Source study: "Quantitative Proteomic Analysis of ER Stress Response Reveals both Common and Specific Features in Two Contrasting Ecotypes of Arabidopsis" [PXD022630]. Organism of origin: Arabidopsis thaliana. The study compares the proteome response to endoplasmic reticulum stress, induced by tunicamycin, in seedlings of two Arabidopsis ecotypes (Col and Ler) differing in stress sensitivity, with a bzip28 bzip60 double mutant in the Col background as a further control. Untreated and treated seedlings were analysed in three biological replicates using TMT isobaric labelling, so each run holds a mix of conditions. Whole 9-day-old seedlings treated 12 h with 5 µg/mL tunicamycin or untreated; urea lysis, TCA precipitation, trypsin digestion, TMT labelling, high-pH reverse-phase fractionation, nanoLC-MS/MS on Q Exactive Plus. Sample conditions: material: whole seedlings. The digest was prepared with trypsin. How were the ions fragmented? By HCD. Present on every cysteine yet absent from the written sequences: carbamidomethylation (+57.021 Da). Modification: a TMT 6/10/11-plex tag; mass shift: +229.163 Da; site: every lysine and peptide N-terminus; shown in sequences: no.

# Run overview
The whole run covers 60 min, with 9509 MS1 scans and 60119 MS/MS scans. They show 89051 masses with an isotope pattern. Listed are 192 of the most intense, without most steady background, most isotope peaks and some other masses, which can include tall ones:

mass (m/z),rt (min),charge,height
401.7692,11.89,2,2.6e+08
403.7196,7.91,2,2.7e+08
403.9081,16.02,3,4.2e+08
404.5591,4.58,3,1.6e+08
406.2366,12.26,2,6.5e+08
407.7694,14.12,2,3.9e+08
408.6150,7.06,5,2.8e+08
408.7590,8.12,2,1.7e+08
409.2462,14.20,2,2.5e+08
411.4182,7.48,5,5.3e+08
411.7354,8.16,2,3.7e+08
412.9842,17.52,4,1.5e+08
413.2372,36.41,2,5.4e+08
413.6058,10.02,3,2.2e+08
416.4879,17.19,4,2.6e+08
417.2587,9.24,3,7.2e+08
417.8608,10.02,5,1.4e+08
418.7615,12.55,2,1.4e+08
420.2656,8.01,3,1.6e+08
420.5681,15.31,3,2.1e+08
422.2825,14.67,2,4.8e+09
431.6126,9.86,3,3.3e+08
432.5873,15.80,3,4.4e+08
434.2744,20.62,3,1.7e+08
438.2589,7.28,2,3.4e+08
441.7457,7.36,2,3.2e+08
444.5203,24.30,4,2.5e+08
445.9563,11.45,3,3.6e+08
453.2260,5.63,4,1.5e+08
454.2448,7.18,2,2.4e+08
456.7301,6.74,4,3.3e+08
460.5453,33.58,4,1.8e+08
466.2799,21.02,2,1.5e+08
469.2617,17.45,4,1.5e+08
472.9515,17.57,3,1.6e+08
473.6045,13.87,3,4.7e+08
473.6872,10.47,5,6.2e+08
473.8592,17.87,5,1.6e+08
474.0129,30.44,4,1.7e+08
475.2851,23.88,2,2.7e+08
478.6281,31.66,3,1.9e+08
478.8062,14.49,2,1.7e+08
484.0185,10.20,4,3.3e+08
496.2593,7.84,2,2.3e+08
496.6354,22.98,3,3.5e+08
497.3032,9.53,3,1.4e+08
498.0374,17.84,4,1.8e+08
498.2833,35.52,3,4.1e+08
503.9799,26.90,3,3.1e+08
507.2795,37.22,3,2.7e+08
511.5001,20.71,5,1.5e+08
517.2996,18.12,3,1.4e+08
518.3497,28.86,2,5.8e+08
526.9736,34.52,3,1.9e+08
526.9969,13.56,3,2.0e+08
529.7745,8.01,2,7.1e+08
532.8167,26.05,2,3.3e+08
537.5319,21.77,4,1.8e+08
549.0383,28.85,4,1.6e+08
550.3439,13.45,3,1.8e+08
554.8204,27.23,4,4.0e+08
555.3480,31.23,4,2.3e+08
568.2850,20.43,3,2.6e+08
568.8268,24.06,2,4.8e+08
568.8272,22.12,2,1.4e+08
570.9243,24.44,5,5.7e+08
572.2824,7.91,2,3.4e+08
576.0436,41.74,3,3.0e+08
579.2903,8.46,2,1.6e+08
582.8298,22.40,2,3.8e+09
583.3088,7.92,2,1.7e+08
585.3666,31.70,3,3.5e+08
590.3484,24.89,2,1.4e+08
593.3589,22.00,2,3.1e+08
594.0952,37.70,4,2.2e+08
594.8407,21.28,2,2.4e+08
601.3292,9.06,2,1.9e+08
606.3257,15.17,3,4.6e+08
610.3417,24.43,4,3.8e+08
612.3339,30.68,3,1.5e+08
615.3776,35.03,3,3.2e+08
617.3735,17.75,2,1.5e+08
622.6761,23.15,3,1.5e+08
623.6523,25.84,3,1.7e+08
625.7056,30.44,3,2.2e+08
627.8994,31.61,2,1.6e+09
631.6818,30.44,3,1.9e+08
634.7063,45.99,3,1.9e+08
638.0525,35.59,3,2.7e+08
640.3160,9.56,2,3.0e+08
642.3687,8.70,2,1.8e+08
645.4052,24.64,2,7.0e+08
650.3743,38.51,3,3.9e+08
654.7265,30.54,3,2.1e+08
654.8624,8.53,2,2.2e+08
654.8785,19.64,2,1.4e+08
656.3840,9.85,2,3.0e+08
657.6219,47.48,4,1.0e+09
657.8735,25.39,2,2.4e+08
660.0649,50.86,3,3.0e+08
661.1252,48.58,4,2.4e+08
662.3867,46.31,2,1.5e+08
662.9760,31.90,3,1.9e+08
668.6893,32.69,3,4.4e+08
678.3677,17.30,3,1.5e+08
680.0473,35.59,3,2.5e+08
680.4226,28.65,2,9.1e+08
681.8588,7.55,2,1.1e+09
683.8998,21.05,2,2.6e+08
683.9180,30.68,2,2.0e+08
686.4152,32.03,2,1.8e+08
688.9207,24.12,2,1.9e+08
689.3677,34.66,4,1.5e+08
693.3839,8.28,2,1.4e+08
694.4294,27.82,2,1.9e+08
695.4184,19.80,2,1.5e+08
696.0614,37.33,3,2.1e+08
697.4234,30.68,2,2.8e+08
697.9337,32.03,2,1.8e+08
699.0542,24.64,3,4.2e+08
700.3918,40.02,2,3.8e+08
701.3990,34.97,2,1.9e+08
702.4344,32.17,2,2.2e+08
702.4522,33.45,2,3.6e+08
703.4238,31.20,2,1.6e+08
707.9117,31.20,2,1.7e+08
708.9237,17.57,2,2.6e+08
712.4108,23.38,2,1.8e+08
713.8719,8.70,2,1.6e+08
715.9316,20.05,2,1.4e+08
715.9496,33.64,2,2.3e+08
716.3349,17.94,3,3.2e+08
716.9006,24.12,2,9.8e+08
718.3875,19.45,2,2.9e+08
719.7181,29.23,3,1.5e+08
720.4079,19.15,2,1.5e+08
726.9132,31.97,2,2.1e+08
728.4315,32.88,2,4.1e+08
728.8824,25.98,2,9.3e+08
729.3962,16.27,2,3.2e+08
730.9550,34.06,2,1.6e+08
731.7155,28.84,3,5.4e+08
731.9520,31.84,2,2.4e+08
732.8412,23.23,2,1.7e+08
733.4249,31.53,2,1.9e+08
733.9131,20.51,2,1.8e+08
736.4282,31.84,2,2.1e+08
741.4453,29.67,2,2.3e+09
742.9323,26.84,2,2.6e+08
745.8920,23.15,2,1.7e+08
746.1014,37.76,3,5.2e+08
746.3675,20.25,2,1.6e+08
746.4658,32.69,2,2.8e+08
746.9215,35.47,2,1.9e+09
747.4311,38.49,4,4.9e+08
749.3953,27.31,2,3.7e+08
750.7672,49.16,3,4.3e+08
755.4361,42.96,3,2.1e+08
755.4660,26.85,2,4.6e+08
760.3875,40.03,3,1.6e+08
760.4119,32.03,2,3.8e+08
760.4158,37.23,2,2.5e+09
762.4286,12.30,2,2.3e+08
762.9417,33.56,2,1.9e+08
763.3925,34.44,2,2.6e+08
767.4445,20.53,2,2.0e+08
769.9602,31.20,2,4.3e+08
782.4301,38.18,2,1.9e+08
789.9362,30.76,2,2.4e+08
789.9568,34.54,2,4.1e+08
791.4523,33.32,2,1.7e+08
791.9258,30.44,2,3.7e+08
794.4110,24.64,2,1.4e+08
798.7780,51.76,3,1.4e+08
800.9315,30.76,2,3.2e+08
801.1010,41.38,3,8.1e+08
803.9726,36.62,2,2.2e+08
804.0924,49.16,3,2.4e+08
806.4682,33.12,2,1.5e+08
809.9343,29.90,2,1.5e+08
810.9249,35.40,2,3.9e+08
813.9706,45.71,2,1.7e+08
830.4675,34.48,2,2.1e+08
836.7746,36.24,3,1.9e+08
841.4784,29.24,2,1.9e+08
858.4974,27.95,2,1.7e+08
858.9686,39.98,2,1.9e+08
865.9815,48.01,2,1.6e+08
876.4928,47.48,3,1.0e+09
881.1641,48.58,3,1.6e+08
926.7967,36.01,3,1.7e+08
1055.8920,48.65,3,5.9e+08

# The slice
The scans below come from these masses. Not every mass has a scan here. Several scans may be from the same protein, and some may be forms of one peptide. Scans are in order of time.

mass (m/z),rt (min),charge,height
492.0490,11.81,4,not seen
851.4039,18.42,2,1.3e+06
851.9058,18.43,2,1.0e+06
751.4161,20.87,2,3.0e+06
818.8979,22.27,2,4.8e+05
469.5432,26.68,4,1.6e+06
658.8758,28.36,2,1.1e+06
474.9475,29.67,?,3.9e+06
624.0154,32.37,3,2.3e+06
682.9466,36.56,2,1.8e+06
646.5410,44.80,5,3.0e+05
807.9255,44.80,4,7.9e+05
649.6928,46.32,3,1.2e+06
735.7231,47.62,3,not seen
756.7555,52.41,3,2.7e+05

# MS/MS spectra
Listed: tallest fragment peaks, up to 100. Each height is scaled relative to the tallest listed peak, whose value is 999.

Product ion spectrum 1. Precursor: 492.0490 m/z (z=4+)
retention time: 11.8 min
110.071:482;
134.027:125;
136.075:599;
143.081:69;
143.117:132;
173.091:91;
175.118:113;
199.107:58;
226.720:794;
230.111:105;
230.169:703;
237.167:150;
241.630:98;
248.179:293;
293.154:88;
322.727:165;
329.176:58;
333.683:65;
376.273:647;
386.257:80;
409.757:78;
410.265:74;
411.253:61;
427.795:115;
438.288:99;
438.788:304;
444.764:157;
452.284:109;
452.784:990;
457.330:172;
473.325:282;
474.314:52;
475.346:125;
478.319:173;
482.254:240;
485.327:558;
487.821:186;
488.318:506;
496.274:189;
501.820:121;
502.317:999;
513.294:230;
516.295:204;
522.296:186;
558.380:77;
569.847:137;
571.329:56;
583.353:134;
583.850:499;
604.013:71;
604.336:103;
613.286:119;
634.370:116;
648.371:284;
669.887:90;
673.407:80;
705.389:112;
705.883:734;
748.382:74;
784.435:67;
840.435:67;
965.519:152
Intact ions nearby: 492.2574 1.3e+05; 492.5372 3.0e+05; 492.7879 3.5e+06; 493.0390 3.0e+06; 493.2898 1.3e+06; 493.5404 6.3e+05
Ions assigned: nothing assigned
Top hit: not identified

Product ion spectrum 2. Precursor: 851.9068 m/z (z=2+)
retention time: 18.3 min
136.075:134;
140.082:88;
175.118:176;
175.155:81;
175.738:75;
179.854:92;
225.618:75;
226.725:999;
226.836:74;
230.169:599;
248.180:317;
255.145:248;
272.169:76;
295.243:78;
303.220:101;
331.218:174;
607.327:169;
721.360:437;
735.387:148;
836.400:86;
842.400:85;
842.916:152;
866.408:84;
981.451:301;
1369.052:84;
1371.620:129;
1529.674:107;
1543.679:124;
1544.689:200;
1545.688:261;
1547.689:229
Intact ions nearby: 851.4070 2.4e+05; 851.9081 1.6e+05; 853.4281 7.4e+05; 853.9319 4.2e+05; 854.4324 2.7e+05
Ions assigned:
imm Y: 136.075
y1: 175.118
intact tag: 230.169
y2-NH3: 255.145
y2: 272.169
a1: 303.220
b1: 331.218
b3: 607.327
y6: 721.360
b4: 735.387
y7: 836.400
p-H2O++: 842.400
p-H2O++ isotope: 842.916
b6: 981.451
Top hit: TFEQMDQYGTPR isolated at M+1
Probability: 99%
Also possible: none close
From: Small ribosomal subunit protein mL103 (rPPR7) (At4g36680, Q9M065)

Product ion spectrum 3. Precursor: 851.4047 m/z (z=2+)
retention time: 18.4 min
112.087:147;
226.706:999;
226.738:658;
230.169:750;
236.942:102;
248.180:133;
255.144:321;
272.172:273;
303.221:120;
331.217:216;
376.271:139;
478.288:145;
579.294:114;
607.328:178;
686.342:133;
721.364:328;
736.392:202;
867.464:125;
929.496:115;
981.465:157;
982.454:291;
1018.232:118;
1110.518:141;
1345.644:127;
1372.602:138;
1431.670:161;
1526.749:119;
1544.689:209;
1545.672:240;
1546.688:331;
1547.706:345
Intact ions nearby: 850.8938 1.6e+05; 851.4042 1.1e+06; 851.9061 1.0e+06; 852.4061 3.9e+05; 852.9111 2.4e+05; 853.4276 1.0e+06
Ions assigned:
imm R-NH3: 112.087
intact tag: 230.169
y2-NH3: 255.144
y2: 272.172
a1: 303.221
b1: 331.217
b2: 478.288
b3: 607.328
y6: 721.364
b6: 981.465
Top hit: TFEQMDQYGTPR
Probability: 90%
Also possible: none close
From: Small ribosomal subunit protein mL103 (rPPR7) (At4g36680, Q9M065)

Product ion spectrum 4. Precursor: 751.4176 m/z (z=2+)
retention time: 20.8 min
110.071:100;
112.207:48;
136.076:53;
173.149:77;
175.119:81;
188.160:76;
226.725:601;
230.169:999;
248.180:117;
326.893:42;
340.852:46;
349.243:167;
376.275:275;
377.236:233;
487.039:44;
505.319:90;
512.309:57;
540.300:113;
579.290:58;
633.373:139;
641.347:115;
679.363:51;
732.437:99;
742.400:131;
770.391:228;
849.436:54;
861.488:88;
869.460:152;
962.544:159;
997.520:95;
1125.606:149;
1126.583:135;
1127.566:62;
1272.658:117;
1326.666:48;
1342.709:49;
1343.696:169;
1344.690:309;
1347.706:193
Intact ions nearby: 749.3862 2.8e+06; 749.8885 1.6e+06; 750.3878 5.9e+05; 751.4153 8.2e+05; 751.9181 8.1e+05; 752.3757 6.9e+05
Ions assigned:
imm Y: 136.076
intact tag: 230.169
a1: 349.243
y1: 376.275
b1: 377.236
y2: 505.319
a2: 512.309
b2: 540.300
y3: 633.373
b3: 641.347
y4: 732.437
p-H2O++: 742.400
b4: 770.391
y5: 861.488
b5: 869.460
y6: 962.544
b6: 997.520
y7: 1125.606
Top hit: FYTEVQEK
Probability: 99%
Also possible: none close
From: (DL)-glycerol-3-phosphatase 1, mitochondrial (GPP1, F4JTE7)

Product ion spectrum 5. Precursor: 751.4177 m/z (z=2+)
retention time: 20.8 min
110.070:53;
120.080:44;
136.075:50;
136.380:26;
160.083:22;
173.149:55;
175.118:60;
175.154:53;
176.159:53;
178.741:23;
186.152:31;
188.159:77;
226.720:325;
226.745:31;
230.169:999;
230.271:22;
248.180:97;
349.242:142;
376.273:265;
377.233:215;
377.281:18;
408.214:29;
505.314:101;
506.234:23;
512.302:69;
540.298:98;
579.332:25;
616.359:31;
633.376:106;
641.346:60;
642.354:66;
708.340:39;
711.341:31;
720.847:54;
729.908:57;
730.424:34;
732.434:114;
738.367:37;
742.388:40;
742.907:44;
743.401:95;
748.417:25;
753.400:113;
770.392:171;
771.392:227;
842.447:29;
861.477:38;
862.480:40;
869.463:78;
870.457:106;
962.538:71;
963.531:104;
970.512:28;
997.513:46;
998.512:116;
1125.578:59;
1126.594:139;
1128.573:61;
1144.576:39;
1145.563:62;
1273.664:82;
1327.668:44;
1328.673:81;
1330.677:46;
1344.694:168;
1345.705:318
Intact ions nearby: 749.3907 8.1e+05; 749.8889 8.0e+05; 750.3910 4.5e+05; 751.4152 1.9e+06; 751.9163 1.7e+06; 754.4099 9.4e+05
Same precursor as scan 4 and at about the same time. Recurring here: that scan's b5, b6, y1, y2, y3, y4, y5 and y6.
Ions assigned:
imm F: 120.080
imm Y: 136.075
intact tag: 230.169
a1: 349.242
y1: 376.273
b1: 377.233
y1 isotope: 377.281
y2: 505.314
a2: 512.302
b2: 540.298
y3-NH3: 616.359
y3: 633.376
b3: 641.346
y4: 732.434
p-H2O++: 742.388
p-NH3++: 742.907
b4: 770.392
y5: 861.477
y5 isotope: 862.480
b5: 869.463
y6: 962.538
b6: 997.513
y7: 1125.578
b7: 1126.594
Top hit: FYTEVQEK
Probability: 99%
Also possible: none close
From: (DL)-glycerol-3-phosphatase 1, mitochondrial (GPP1, F4JTE7)

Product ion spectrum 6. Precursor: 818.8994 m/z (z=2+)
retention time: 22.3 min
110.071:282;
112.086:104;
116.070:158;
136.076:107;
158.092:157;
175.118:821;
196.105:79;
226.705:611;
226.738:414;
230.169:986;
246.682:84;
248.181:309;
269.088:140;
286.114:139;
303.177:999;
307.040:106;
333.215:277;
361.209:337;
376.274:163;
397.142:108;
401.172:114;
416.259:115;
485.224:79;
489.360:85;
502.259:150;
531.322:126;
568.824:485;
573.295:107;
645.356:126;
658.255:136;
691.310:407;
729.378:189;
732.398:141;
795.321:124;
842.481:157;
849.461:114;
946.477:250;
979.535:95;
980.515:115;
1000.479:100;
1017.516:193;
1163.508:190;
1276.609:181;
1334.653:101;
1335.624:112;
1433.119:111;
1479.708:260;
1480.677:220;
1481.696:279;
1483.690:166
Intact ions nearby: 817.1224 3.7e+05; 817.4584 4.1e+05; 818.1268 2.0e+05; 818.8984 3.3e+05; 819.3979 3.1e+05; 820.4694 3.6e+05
Ions assigned:
imm R-NH3: 112.086
y1-NH3: 158.092
y1: 175.118
intact tag: 230.169
y3: 303.177
a1: 333.215
b1: 361.209
y4-NH3: 401.172
b3: 531.322
b4: 645.356
y7: 691.310
b5: 732.398
b7: 946.477
b8-NH3: 1000.479
b8: 1017.516
y12: 1163.508
y13: 1276.609
b11: 1334.653
Top hit: MLGNSVDAMADGAR
Probability: 99%
Also possible: none close
From: Protein CONSERVED ONLY IN THE GREEN LINEAGE 160, chloroplastic (CGL160, O82279)

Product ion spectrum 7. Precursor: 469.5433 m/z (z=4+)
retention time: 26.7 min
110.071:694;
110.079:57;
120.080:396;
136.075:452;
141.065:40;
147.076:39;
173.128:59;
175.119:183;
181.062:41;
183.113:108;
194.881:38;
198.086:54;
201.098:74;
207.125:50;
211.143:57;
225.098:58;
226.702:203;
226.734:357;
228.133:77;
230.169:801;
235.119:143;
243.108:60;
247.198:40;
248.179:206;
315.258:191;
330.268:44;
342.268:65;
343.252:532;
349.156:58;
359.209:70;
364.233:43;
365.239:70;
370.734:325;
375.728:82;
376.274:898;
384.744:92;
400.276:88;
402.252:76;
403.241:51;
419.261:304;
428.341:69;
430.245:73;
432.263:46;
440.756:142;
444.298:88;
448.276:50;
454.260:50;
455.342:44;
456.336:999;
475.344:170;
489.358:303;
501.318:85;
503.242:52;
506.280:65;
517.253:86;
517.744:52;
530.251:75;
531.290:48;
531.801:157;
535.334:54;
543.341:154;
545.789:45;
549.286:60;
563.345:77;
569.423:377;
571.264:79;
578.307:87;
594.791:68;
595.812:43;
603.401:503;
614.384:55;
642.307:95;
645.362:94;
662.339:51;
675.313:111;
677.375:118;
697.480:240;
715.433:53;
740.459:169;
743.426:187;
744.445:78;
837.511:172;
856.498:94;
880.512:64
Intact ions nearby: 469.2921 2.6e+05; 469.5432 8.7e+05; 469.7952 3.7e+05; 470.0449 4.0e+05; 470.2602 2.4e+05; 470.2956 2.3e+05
Ions assigned:
imm H: 110.071
int(PH-CO): 207.125
int(QV): 228.133
intact tag: 230.169
int(PH): 235.119
int(QN): 243.108
a1: 315.258
b1: 343.252
int(NPH): 349.156
y4++: 370.734
y1: 376.274
y5++: 419.261
a2: 428.341
b2: 456.336
y2: 489.358
y7-NH3++: 531.801
b3: 569.423
y3: 603.401
y9-NH3++: 645.362
b4: 697.480
y4: 740.459
y5: 837.511
Top hit: ILLQVQNPHNIK
Probability: 99%
Also possible: none close
From: Mitochondrial adenine nucleotide transporter ADNT1 (ADNT1, O04619)

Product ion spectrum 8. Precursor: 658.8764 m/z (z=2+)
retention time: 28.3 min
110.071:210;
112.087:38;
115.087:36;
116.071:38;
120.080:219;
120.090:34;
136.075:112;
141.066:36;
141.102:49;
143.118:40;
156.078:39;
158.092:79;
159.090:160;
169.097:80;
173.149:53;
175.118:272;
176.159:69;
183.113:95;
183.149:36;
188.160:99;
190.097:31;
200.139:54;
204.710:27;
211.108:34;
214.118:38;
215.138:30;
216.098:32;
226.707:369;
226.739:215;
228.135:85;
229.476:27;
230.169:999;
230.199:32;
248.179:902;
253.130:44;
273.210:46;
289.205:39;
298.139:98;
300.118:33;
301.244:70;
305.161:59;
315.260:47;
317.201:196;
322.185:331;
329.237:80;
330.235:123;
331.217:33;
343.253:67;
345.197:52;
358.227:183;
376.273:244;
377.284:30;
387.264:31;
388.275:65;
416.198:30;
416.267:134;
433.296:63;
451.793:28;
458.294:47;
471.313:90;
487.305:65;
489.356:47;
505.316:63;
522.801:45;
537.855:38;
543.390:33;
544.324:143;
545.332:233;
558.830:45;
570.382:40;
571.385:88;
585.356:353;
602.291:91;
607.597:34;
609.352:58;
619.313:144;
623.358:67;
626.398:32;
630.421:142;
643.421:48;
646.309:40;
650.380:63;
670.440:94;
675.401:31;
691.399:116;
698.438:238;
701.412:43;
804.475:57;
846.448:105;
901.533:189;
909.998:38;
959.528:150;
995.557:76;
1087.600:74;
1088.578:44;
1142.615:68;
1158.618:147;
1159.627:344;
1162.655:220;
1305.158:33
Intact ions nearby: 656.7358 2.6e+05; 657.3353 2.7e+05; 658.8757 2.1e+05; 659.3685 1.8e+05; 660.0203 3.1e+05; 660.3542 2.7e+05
Ions assigned:
imm R-NH3: 112.087
imm F: 120.080
y1-NH3: 158.092
y1: 175.118
intact tag: 230.169
y4-NH3++: 253.130
int(PAE): 298.139
y2-NH3: 305.161
y2: 322.185
a1: 330.235
b1: 358.227
b2: 471.313
b3: 585.356
y5-NH3: 602.291
y5: 619.313
p-NH3++: 650.380
a4: 670.440
b4: 698.438
y7: 846.448
y8: 959.528
b7: 995.557
b8: 1142.615
Top hit: QLNIPAEFR
Probability: 99%
Also possible: none close
From: Acetylglutamate kinase, chloroplastic (NAGK, Q9SCL7)

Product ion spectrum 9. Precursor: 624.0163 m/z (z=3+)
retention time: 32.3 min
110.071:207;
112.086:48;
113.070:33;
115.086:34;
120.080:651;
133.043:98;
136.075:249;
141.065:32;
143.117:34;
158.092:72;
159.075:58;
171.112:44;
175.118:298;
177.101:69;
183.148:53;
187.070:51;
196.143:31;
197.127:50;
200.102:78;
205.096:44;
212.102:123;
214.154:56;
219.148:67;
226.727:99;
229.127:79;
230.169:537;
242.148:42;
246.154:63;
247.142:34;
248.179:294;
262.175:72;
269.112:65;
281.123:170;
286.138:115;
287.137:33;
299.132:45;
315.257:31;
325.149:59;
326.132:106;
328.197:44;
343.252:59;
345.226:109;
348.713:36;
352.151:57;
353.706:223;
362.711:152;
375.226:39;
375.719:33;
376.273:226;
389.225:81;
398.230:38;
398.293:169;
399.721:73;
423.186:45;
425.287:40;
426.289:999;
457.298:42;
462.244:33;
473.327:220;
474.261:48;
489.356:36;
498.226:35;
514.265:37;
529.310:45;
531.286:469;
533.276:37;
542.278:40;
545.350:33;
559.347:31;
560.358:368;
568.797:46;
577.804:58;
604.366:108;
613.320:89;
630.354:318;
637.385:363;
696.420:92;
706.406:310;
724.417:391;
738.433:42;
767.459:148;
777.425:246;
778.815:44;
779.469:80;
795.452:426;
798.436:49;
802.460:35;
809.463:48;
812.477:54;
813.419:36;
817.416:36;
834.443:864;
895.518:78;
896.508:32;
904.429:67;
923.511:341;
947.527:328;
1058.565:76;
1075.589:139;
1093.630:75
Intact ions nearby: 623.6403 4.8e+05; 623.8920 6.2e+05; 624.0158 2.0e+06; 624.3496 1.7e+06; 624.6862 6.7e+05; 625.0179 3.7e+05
Ions assigned:
imm R-NH3: 112.086
imm F: 120.080
int(SA-H2O): 141.065
int(LG-CO): 143.117
y1-NH3: 158.092
int(SA): 159.075
int(LG): 171.112
y1: 175.118
int(GF-CO): 177.101
int(GE): 187.070
int(VP): 197.127
int(AQ): 200.102
int(GF): 205.096
int(PN): 212.102
int(QL-CO): 214.154
int(FV-CO): 219.148
y2-NH3: 229.127
intact tag: 230.169
int(QL): 242.148
y2: 246.154
int(FV): 247.142
int(PNS-H2O): 281.123
int(VGE): 286.138
int(SAQ): 287.137
int(PNS): 299.132
y3-NH3: 328.197
y3: 345.226
a2: 398.293
b2: 426.289
y4: 474.261
int(PNSAQ): 498.226
y5-NH3: 514.265
y5: 531.286
y6-NH3: 613.320
y6: 630.354
b4: 637.385
a5: 696.420
b5-H2O: 706.406
b5: 724.417
a6: 767.459
y7: 777.425
b6: 795.452
y8-NH3: 817.416
y8: 834.443
a7: 895.518
a7 isotope: 896.508
b7: 923.511
y9: 947.527
y10-NH3: 1058.565
y10: 1075.589
Top hit: PVPNSAQLGFVGEVAR
Probability: 99%
Also possible: none close
From: Acetylglutamate kinase, chloroplastic (NAGK, Q9SCL7)

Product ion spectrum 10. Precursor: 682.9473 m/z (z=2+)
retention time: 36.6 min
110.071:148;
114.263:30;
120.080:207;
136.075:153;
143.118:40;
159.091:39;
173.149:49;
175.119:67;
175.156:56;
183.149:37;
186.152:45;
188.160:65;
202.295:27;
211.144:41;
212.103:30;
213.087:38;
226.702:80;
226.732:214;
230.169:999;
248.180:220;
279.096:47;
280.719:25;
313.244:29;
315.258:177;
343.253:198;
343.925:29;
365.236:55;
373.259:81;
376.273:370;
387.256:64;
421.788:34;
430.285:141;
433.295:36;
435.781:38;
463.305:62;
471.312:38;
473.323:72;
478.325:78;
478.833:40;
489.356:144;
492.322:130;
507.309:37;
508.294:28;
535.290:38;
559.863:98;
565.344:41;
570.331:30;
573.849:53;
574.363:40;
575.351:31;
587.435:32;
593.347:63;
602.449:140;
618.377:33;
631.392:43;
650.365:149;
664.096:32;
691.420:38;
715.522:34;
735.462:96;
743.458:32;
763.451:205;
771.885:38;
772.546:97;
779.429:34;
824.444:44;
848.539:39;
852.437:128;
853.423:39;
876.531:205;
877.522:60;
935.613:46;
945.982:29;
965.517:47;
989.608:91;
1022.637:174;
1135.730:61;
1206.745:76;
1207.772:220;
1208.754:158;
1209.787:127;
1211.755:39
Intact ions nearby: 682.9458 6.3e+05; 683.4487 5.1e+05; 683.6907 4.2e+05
Ions assigned:
imm Y: 136.075
intact tag: 230.169
a1: 315.258
b1: 343.253
y1: 376.273
b2: 430.285
y2: 489.356
a3: 565.344
b3: 593.347
y3: 602.449
b4: 650.365
y4: 715.522
a5: 735.462
b5: 763.451
y5: 772.546
a6: 848.539
b6: 876.531
b6 isotope: 877.522
y6: 935.613
b7: 989.608
y7: 1022.637
Top hit: ISYGILIK
Probability: 99%
Also possible: none close
From: Small ribosomal subunit protein mL103 (rPPR7) (At4g36680, Q9M065)

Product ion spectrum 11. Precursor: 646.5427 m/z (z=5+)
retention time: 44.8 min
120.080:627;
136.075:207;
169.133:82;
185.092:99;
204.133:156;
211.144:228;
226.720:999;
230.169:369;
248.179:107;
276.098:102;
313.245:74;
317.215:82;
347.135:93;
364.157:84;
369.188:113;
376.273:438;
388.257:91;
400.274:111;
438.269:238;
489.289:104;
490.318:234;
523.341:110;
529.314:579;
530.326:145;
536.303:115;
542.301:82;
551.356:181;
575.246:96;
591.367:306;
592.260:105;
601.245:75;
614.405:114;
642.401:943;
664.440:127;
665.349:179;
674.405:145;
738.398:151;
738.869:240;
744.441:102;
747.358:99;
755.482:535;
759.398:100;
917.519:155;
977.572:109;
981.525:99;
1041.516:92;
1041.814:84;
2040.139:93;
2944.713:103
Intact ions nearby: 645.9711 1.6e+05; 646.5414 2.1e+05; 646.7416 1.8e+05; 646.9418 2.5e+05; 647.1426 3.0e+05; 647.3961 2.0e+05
Ions assigned:
imm F: 120.080
int(PS): 185.092
int(IP): 211.144
intact tag: 230.169
int(M(ox)Q): 276.098
int(M(ox)QA): 347.135
y1: 376.273
b2: 400.274
y2: 490.318
b3: 529.314
b3 isotope: 530.326
int(PSENF): 575.246
y3: 591.367
a4: 614.405
b4: 642.401
y4-CH4SO: 674.405
y4: 738.398
b5: 755.482
y7-CH4SO: 917.519
y7: 981.525
Top hit: GLELIPSENFTSVSVM(ox)QAVGSVM(ox)TNK
Probability: 90%
Also possible: none close
From: Serine hydroxymethyltransferase 1, mitochondrial (SHM1, Q9SZJ5)

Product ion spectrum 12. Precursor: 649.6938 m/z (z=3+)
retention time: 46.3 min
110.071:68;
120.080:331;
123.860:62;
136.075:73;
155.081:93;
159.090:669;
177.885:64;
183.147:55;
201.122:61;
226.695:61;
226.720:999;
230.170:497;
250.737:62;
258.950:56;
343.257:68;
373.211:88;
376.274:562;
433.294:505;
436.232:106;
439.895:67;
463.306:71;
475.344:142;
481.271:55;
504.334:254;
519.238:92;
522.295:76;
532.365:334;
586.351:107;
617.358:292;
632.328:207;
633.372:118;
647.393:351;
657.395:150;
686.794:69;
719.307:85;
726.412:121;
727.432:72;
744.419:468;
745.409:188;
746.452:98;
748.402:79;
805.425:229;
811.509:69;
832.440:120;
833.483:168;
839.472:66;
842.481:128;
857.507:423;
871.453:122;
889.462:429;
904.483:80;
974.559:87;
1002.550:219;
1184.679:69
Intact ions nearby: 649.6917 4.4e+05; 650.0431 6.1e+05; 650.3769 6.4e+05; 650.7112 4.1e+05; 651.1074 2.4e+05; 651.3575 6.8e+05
Ions assigned:
imm W: 159.090
intact tag: 230.170
b1: 343.257
y1: 376.274
y2: 433.294
y3: 504.334
b3: 586.351
y4: 633.372
b4: 657.395
b5-H2O: 726.412
b5: 744.419
y5: 748.402
y6: 805.425
b6: 857.507
y7: 904.483
Top hit: LGWASLWVGDEAGK
Probability: 99%
Also possible: none close
From: Outer envelope pore protein 37, chloroplastic (OEP37, O80565)
Further peaks fit a co-eluting peptide: ECILSGLLSVDGVK, charge 3, m/z 650.04; its peaks: y2 475.344, b2 519.238, y3 532.365, b3 632.328, y4 647.393, b4 745.409, y5 746.452, b5 832.440, y6 833.483, b6 889.462, b7 1002.550

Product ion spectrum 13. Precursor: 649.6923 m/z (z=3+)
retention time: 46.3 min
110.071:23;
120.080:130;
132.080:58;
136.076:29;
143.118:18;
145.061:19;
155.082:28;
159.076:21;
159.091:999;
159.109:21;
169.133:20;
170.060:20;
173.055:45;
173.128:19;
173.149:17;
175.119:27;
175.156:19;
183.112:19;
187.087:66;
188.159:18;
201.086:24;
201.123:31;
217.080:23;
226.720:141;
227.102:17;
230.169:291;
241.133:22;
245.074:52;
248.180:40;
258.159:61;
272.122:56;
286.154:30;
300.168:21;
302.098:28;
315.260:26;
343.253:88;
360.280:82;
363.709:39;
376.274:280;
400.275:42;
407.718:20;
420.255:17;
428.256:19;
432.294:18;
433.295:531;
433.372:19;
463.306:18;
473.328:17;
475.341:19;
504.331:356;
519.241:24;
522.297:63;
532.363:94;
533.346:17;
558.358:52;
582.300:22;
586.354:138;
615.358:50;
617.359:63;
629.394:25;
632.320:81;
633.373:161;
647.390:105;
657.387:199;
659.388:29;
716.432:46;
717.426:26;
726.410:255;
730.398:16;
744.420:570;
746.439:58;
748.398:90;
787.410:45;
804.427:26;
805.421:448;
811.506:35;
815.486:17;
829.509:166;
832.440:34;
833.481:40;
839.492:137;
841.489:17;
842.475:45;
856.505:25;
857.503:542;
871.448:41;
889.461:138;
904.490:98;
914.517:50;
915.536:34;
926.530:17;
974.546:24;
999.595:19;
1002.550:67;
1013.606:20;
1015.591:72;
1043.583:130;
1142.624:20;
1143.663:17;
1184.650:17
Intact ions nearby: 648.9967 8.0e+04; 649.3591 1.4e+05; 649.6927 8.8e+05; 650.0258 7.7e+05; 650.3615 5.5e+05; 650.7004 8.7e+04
The same precursor as scan 12 and at about the same time. Recurring here: that scan's b6, y1, y2, y3, y4, y5, y6 and y7.
Ions assigned:
int(GD-CO): 145.061
int(AS): 159.076
imm W: 159.091
int(GD): 173.055
int(SL-CO): 173.128
int(SL-H2O): 183.112
int(EA): 201.086
int(SL): 201.123
int(DE-CO): 217.080
intact tag: 230.169
int(DE): 245.074
int(WV-CO): 258.159
int(VGD): 272.122
int(WV): 286.154
int(LW): 300.168
int(GDE): 302.098
a1: 315.260
b1: 343.253
y1: 376.274
b2: 400.275
y2: 433.295
y3: 504.331
a3: 558.358
b3: 586.354
y4-H2O: 615.358
a4: 629.394
y4: 633.373
b4: 657.387
a5: 716.432
a5 isotope: 717.426
b5-H2O: 726.410
b5: 744.420
y5: 748.398
y6-H2O: 787.410
y6: 805.421
a6: 829.509
b6-H2O: 839.492
b6: 857.503
y7: 904.490
a7: 1015.591
b7: 1043.583
Top hit: LGWASLWVGDEAGK
Probability: 99%
Also possible: none close
From: Outer envelope pore protein 37, chloroplastic (OEP37, O80565)
Further peaks fit a co-eluting peptide: ECILSGLLSVDGVK, charge 3, m/z 650.04; its peaks: y2 475.341, b2 519.241, y3 532.363, b3 632.320, y4 647.390, b5 832.440, y6 833.481, b6 889.461, b7 1002.550

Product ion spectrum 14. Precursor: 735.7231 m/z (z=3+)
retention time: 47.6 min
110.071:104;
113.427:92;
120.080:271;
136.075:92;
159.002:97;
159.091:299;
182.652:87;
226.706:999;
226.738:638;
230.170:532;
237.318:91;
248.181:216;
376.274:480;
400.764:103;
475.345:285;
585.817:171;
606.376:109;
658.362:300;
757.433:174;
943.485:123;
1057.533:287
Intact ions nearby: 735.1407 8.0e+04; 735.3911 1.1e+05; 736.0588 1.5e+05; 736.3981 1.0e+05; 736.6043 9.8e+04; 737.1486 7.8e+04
Ions assigned:
imm W: 159.091
intact tag: 230.170
y1: 376.274
y2: 475.345
y3: 606.376
b4: 658.362
b5: 757.433
b7: 943.485
b8: 1057.533
Top hit: GELEVADNLWNEMVK
Probability: 99%
Also possible: none close
From: Small ribosomal subunit protein mL103 (rPPR7) (At4g36680, Q9M065)

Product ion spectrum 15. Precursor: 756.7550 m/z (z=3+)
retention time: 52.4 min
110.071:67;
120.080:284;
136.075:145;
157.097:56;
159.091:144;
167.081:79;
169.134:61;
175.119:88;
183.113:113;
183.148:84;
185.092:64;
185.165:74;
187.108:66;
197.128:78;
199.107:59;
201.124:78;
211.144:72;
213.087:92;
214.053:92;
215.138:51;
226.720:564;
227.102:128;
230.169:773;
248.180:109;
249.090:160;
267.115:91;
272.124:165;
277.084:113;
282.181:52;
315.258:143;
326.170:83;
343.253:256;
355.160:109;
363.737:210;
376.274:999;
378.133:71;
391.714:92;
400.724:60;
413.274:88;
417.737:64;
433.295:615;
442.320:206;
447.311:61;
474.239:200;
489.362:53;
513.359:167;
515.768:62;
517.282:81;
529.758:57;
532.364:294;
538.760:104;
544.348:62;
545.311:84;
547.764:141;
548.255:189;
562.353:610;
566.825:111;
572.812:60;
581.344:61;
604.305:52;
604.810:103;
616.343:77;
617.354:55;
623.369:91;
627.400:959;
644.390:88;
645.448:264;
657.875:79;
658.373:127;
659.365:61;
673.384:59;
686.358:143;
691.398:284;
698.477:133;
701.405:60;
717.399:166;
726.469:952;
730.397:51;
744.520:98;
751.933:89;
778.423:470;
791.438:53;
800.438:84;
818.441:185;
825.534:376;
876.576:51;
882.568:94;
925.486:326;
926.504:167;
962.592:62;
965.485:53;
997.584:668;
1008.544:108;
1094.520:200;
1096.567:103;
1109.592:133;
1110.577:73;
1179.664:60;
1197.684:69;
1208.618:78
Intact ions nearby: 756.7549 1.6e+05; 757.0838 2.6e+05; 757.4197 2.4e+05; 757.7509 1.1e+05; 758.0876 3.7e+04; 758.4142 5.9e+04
Ions assigned:
intact tag: 230.169
y1: 376.274
y2: 433.295
y3: 532.364
b3: 545.311
b4: 616.343
b4 isotope: 617.354
y4: 645.448
b5: 717.399
y5: 744.520
b6-H2O: 800.438
b6: 818.441
y7: 962.592
b7: 965.485
b8: 1094.520
Top hit: VTDATTM(ox)EIVSMVLVGK
Probability: 99%
Also possible: none close
From: Acetylglutamate kinase, chloroplastic (NAGK, Q9SCL7)
Further peaks fit a co-eluting peptide: IVANVVGDVTM(ox)FSEWK, charge 3, m/z 757.08; its peaks: b2 442.320, b3 513.359, y2 562.353, b4 627.400, y3 691.398, b5 726.469, y4 778.423, b6 825.534, b7 882.568, y5 925.486, b8 997.584

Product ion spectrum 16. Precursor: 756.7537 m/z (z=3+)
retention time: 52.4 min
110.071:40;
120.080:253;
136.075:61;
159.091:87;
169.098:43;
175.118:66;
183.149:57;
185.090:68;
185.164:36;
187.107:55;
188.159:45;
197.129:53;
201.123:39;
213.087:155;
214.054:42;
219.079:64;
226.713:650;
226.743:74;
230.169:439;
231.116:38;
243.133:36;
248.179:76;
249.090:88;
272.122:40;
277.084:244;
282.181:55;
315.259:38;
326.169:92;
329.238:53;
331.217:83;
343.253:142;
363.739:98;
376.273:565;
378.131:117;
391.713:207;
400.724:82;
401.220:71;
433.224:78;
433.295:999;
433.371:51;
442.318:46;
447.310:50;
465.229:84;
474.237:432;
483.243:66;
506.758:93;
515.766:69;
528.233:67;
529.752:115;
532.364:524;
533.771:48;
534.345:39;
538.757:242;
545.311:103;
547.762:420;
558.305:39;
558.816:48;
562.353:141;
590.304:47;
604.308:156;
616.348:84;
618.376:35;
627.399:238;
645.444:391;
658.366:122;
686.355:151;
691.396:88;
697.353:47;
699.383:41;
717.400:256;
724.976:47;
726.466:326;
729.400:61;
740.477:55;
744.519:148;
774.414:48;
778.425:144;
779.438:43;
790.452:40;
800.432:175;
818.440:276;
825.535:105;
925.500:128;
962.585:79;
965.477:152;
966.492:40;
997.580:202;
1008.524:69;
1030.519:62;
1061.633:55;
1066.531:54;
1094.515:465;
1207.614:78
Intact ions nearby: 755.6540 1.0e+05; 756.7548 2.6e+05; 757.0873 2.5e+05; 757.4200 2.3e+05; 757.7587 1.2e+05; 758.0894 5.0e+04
Same precursor as scan 15 and at about the same time. The peaks in common include that scan's b7, b8, y1, y2, y3, y4, y5 and y7.
Ions assigned:
intact tag: 230.169
b1: 329.238
y1: 376.273
int(TM(ox)E): 378.131
y2: 433.295
y3: 532.364
b3: 545.311
b4: 616.348
y4: 645.444
b5-H2O: 699.383
b5: 717.400
y5: 744.519
a6: 790.452
b6-H2O: 800.432
b6: 818.440
y7: 962.585
b7: 965.477
b7 isotope: 966.492
b8-CH4SO: 1030.519
a8: 1066.531
b8: 1094.515
b9: 1207.614
Top hit: VTDATTM(ox)EIVSMVLVGK
Probability: 99%
Also possible: none close
From: Acetylglutamate kinase, chloroplastic (NAGK, Q9SCL7)
Further peaks fit a co-eluting peptide: IVANVVGDVTM(ox)FSEWK, charge 3, m/z 757.08; its peaks: b2 442.318, y2 562.353, b4 627.399, y3 691.396, b5 726.466, y4 778.425, b6 825.535, y5 925.500, b8 997.580

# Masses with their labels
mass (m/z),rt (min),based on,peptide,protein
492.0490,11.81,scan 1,no label,-
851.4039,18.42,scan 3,TFEQMDQYGTPR,At4g36680
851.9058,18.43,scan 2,TFEQMDQYGTPR isolated at M+1,At4g36680
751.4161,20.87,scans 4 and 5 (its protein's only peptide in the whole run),FYTEVQEK,GPP1 (rests on one peptide)
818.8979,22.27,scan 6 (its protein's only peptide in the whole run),MLGNSVDAMADGAR,CGL160 (rests on one peptide)
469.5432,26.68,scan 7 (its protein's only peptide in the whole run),ILLQVQNPHNIK,ADNT1 (rests on one peptide)
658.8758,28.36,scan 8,QLNIPAEFR,NAGK
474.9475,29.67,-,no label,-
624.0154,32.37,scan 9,PVPNSAQLGFVGEVAR,NAGK
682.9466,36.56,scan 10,ISYGILIK,At4g36680
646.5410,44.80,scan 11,GLELIPSENFTSVSVM(ox)QAVGSVM(ox)TNK,SHM1
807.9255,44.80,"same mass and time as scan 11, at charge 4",GLELIPSENFTSVSVM(ox)QAVGSVM(ox)TNK,SHM1
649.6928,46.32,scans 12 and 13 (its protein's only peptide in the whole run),LGWASLWVGDEAGK,OEP37 (rests on one peptide)
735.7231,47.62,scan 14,GELEVADNLWNEMVK,At4g36680
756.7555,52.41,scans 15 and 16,VTDATTM(ox)EIVSMVLVGK,NAGK

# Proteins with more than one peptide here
- Scans 2, 3, 10 and 14: 3 peptides of Small ribosomal subunit protein mL103 (rPPR7) (At4g36680, Q9M065). These scans cover residues 124-135, 175-182 and 223-237 of its 412 residues.
- Scans 8, 9, 15 and 16: 3 peptides of Acetylglutamate kinase, chloroplastic (NAGK, Q9SCL7). These scans cover residues 136-144, 149-165 and 196-211 of its 347 residues.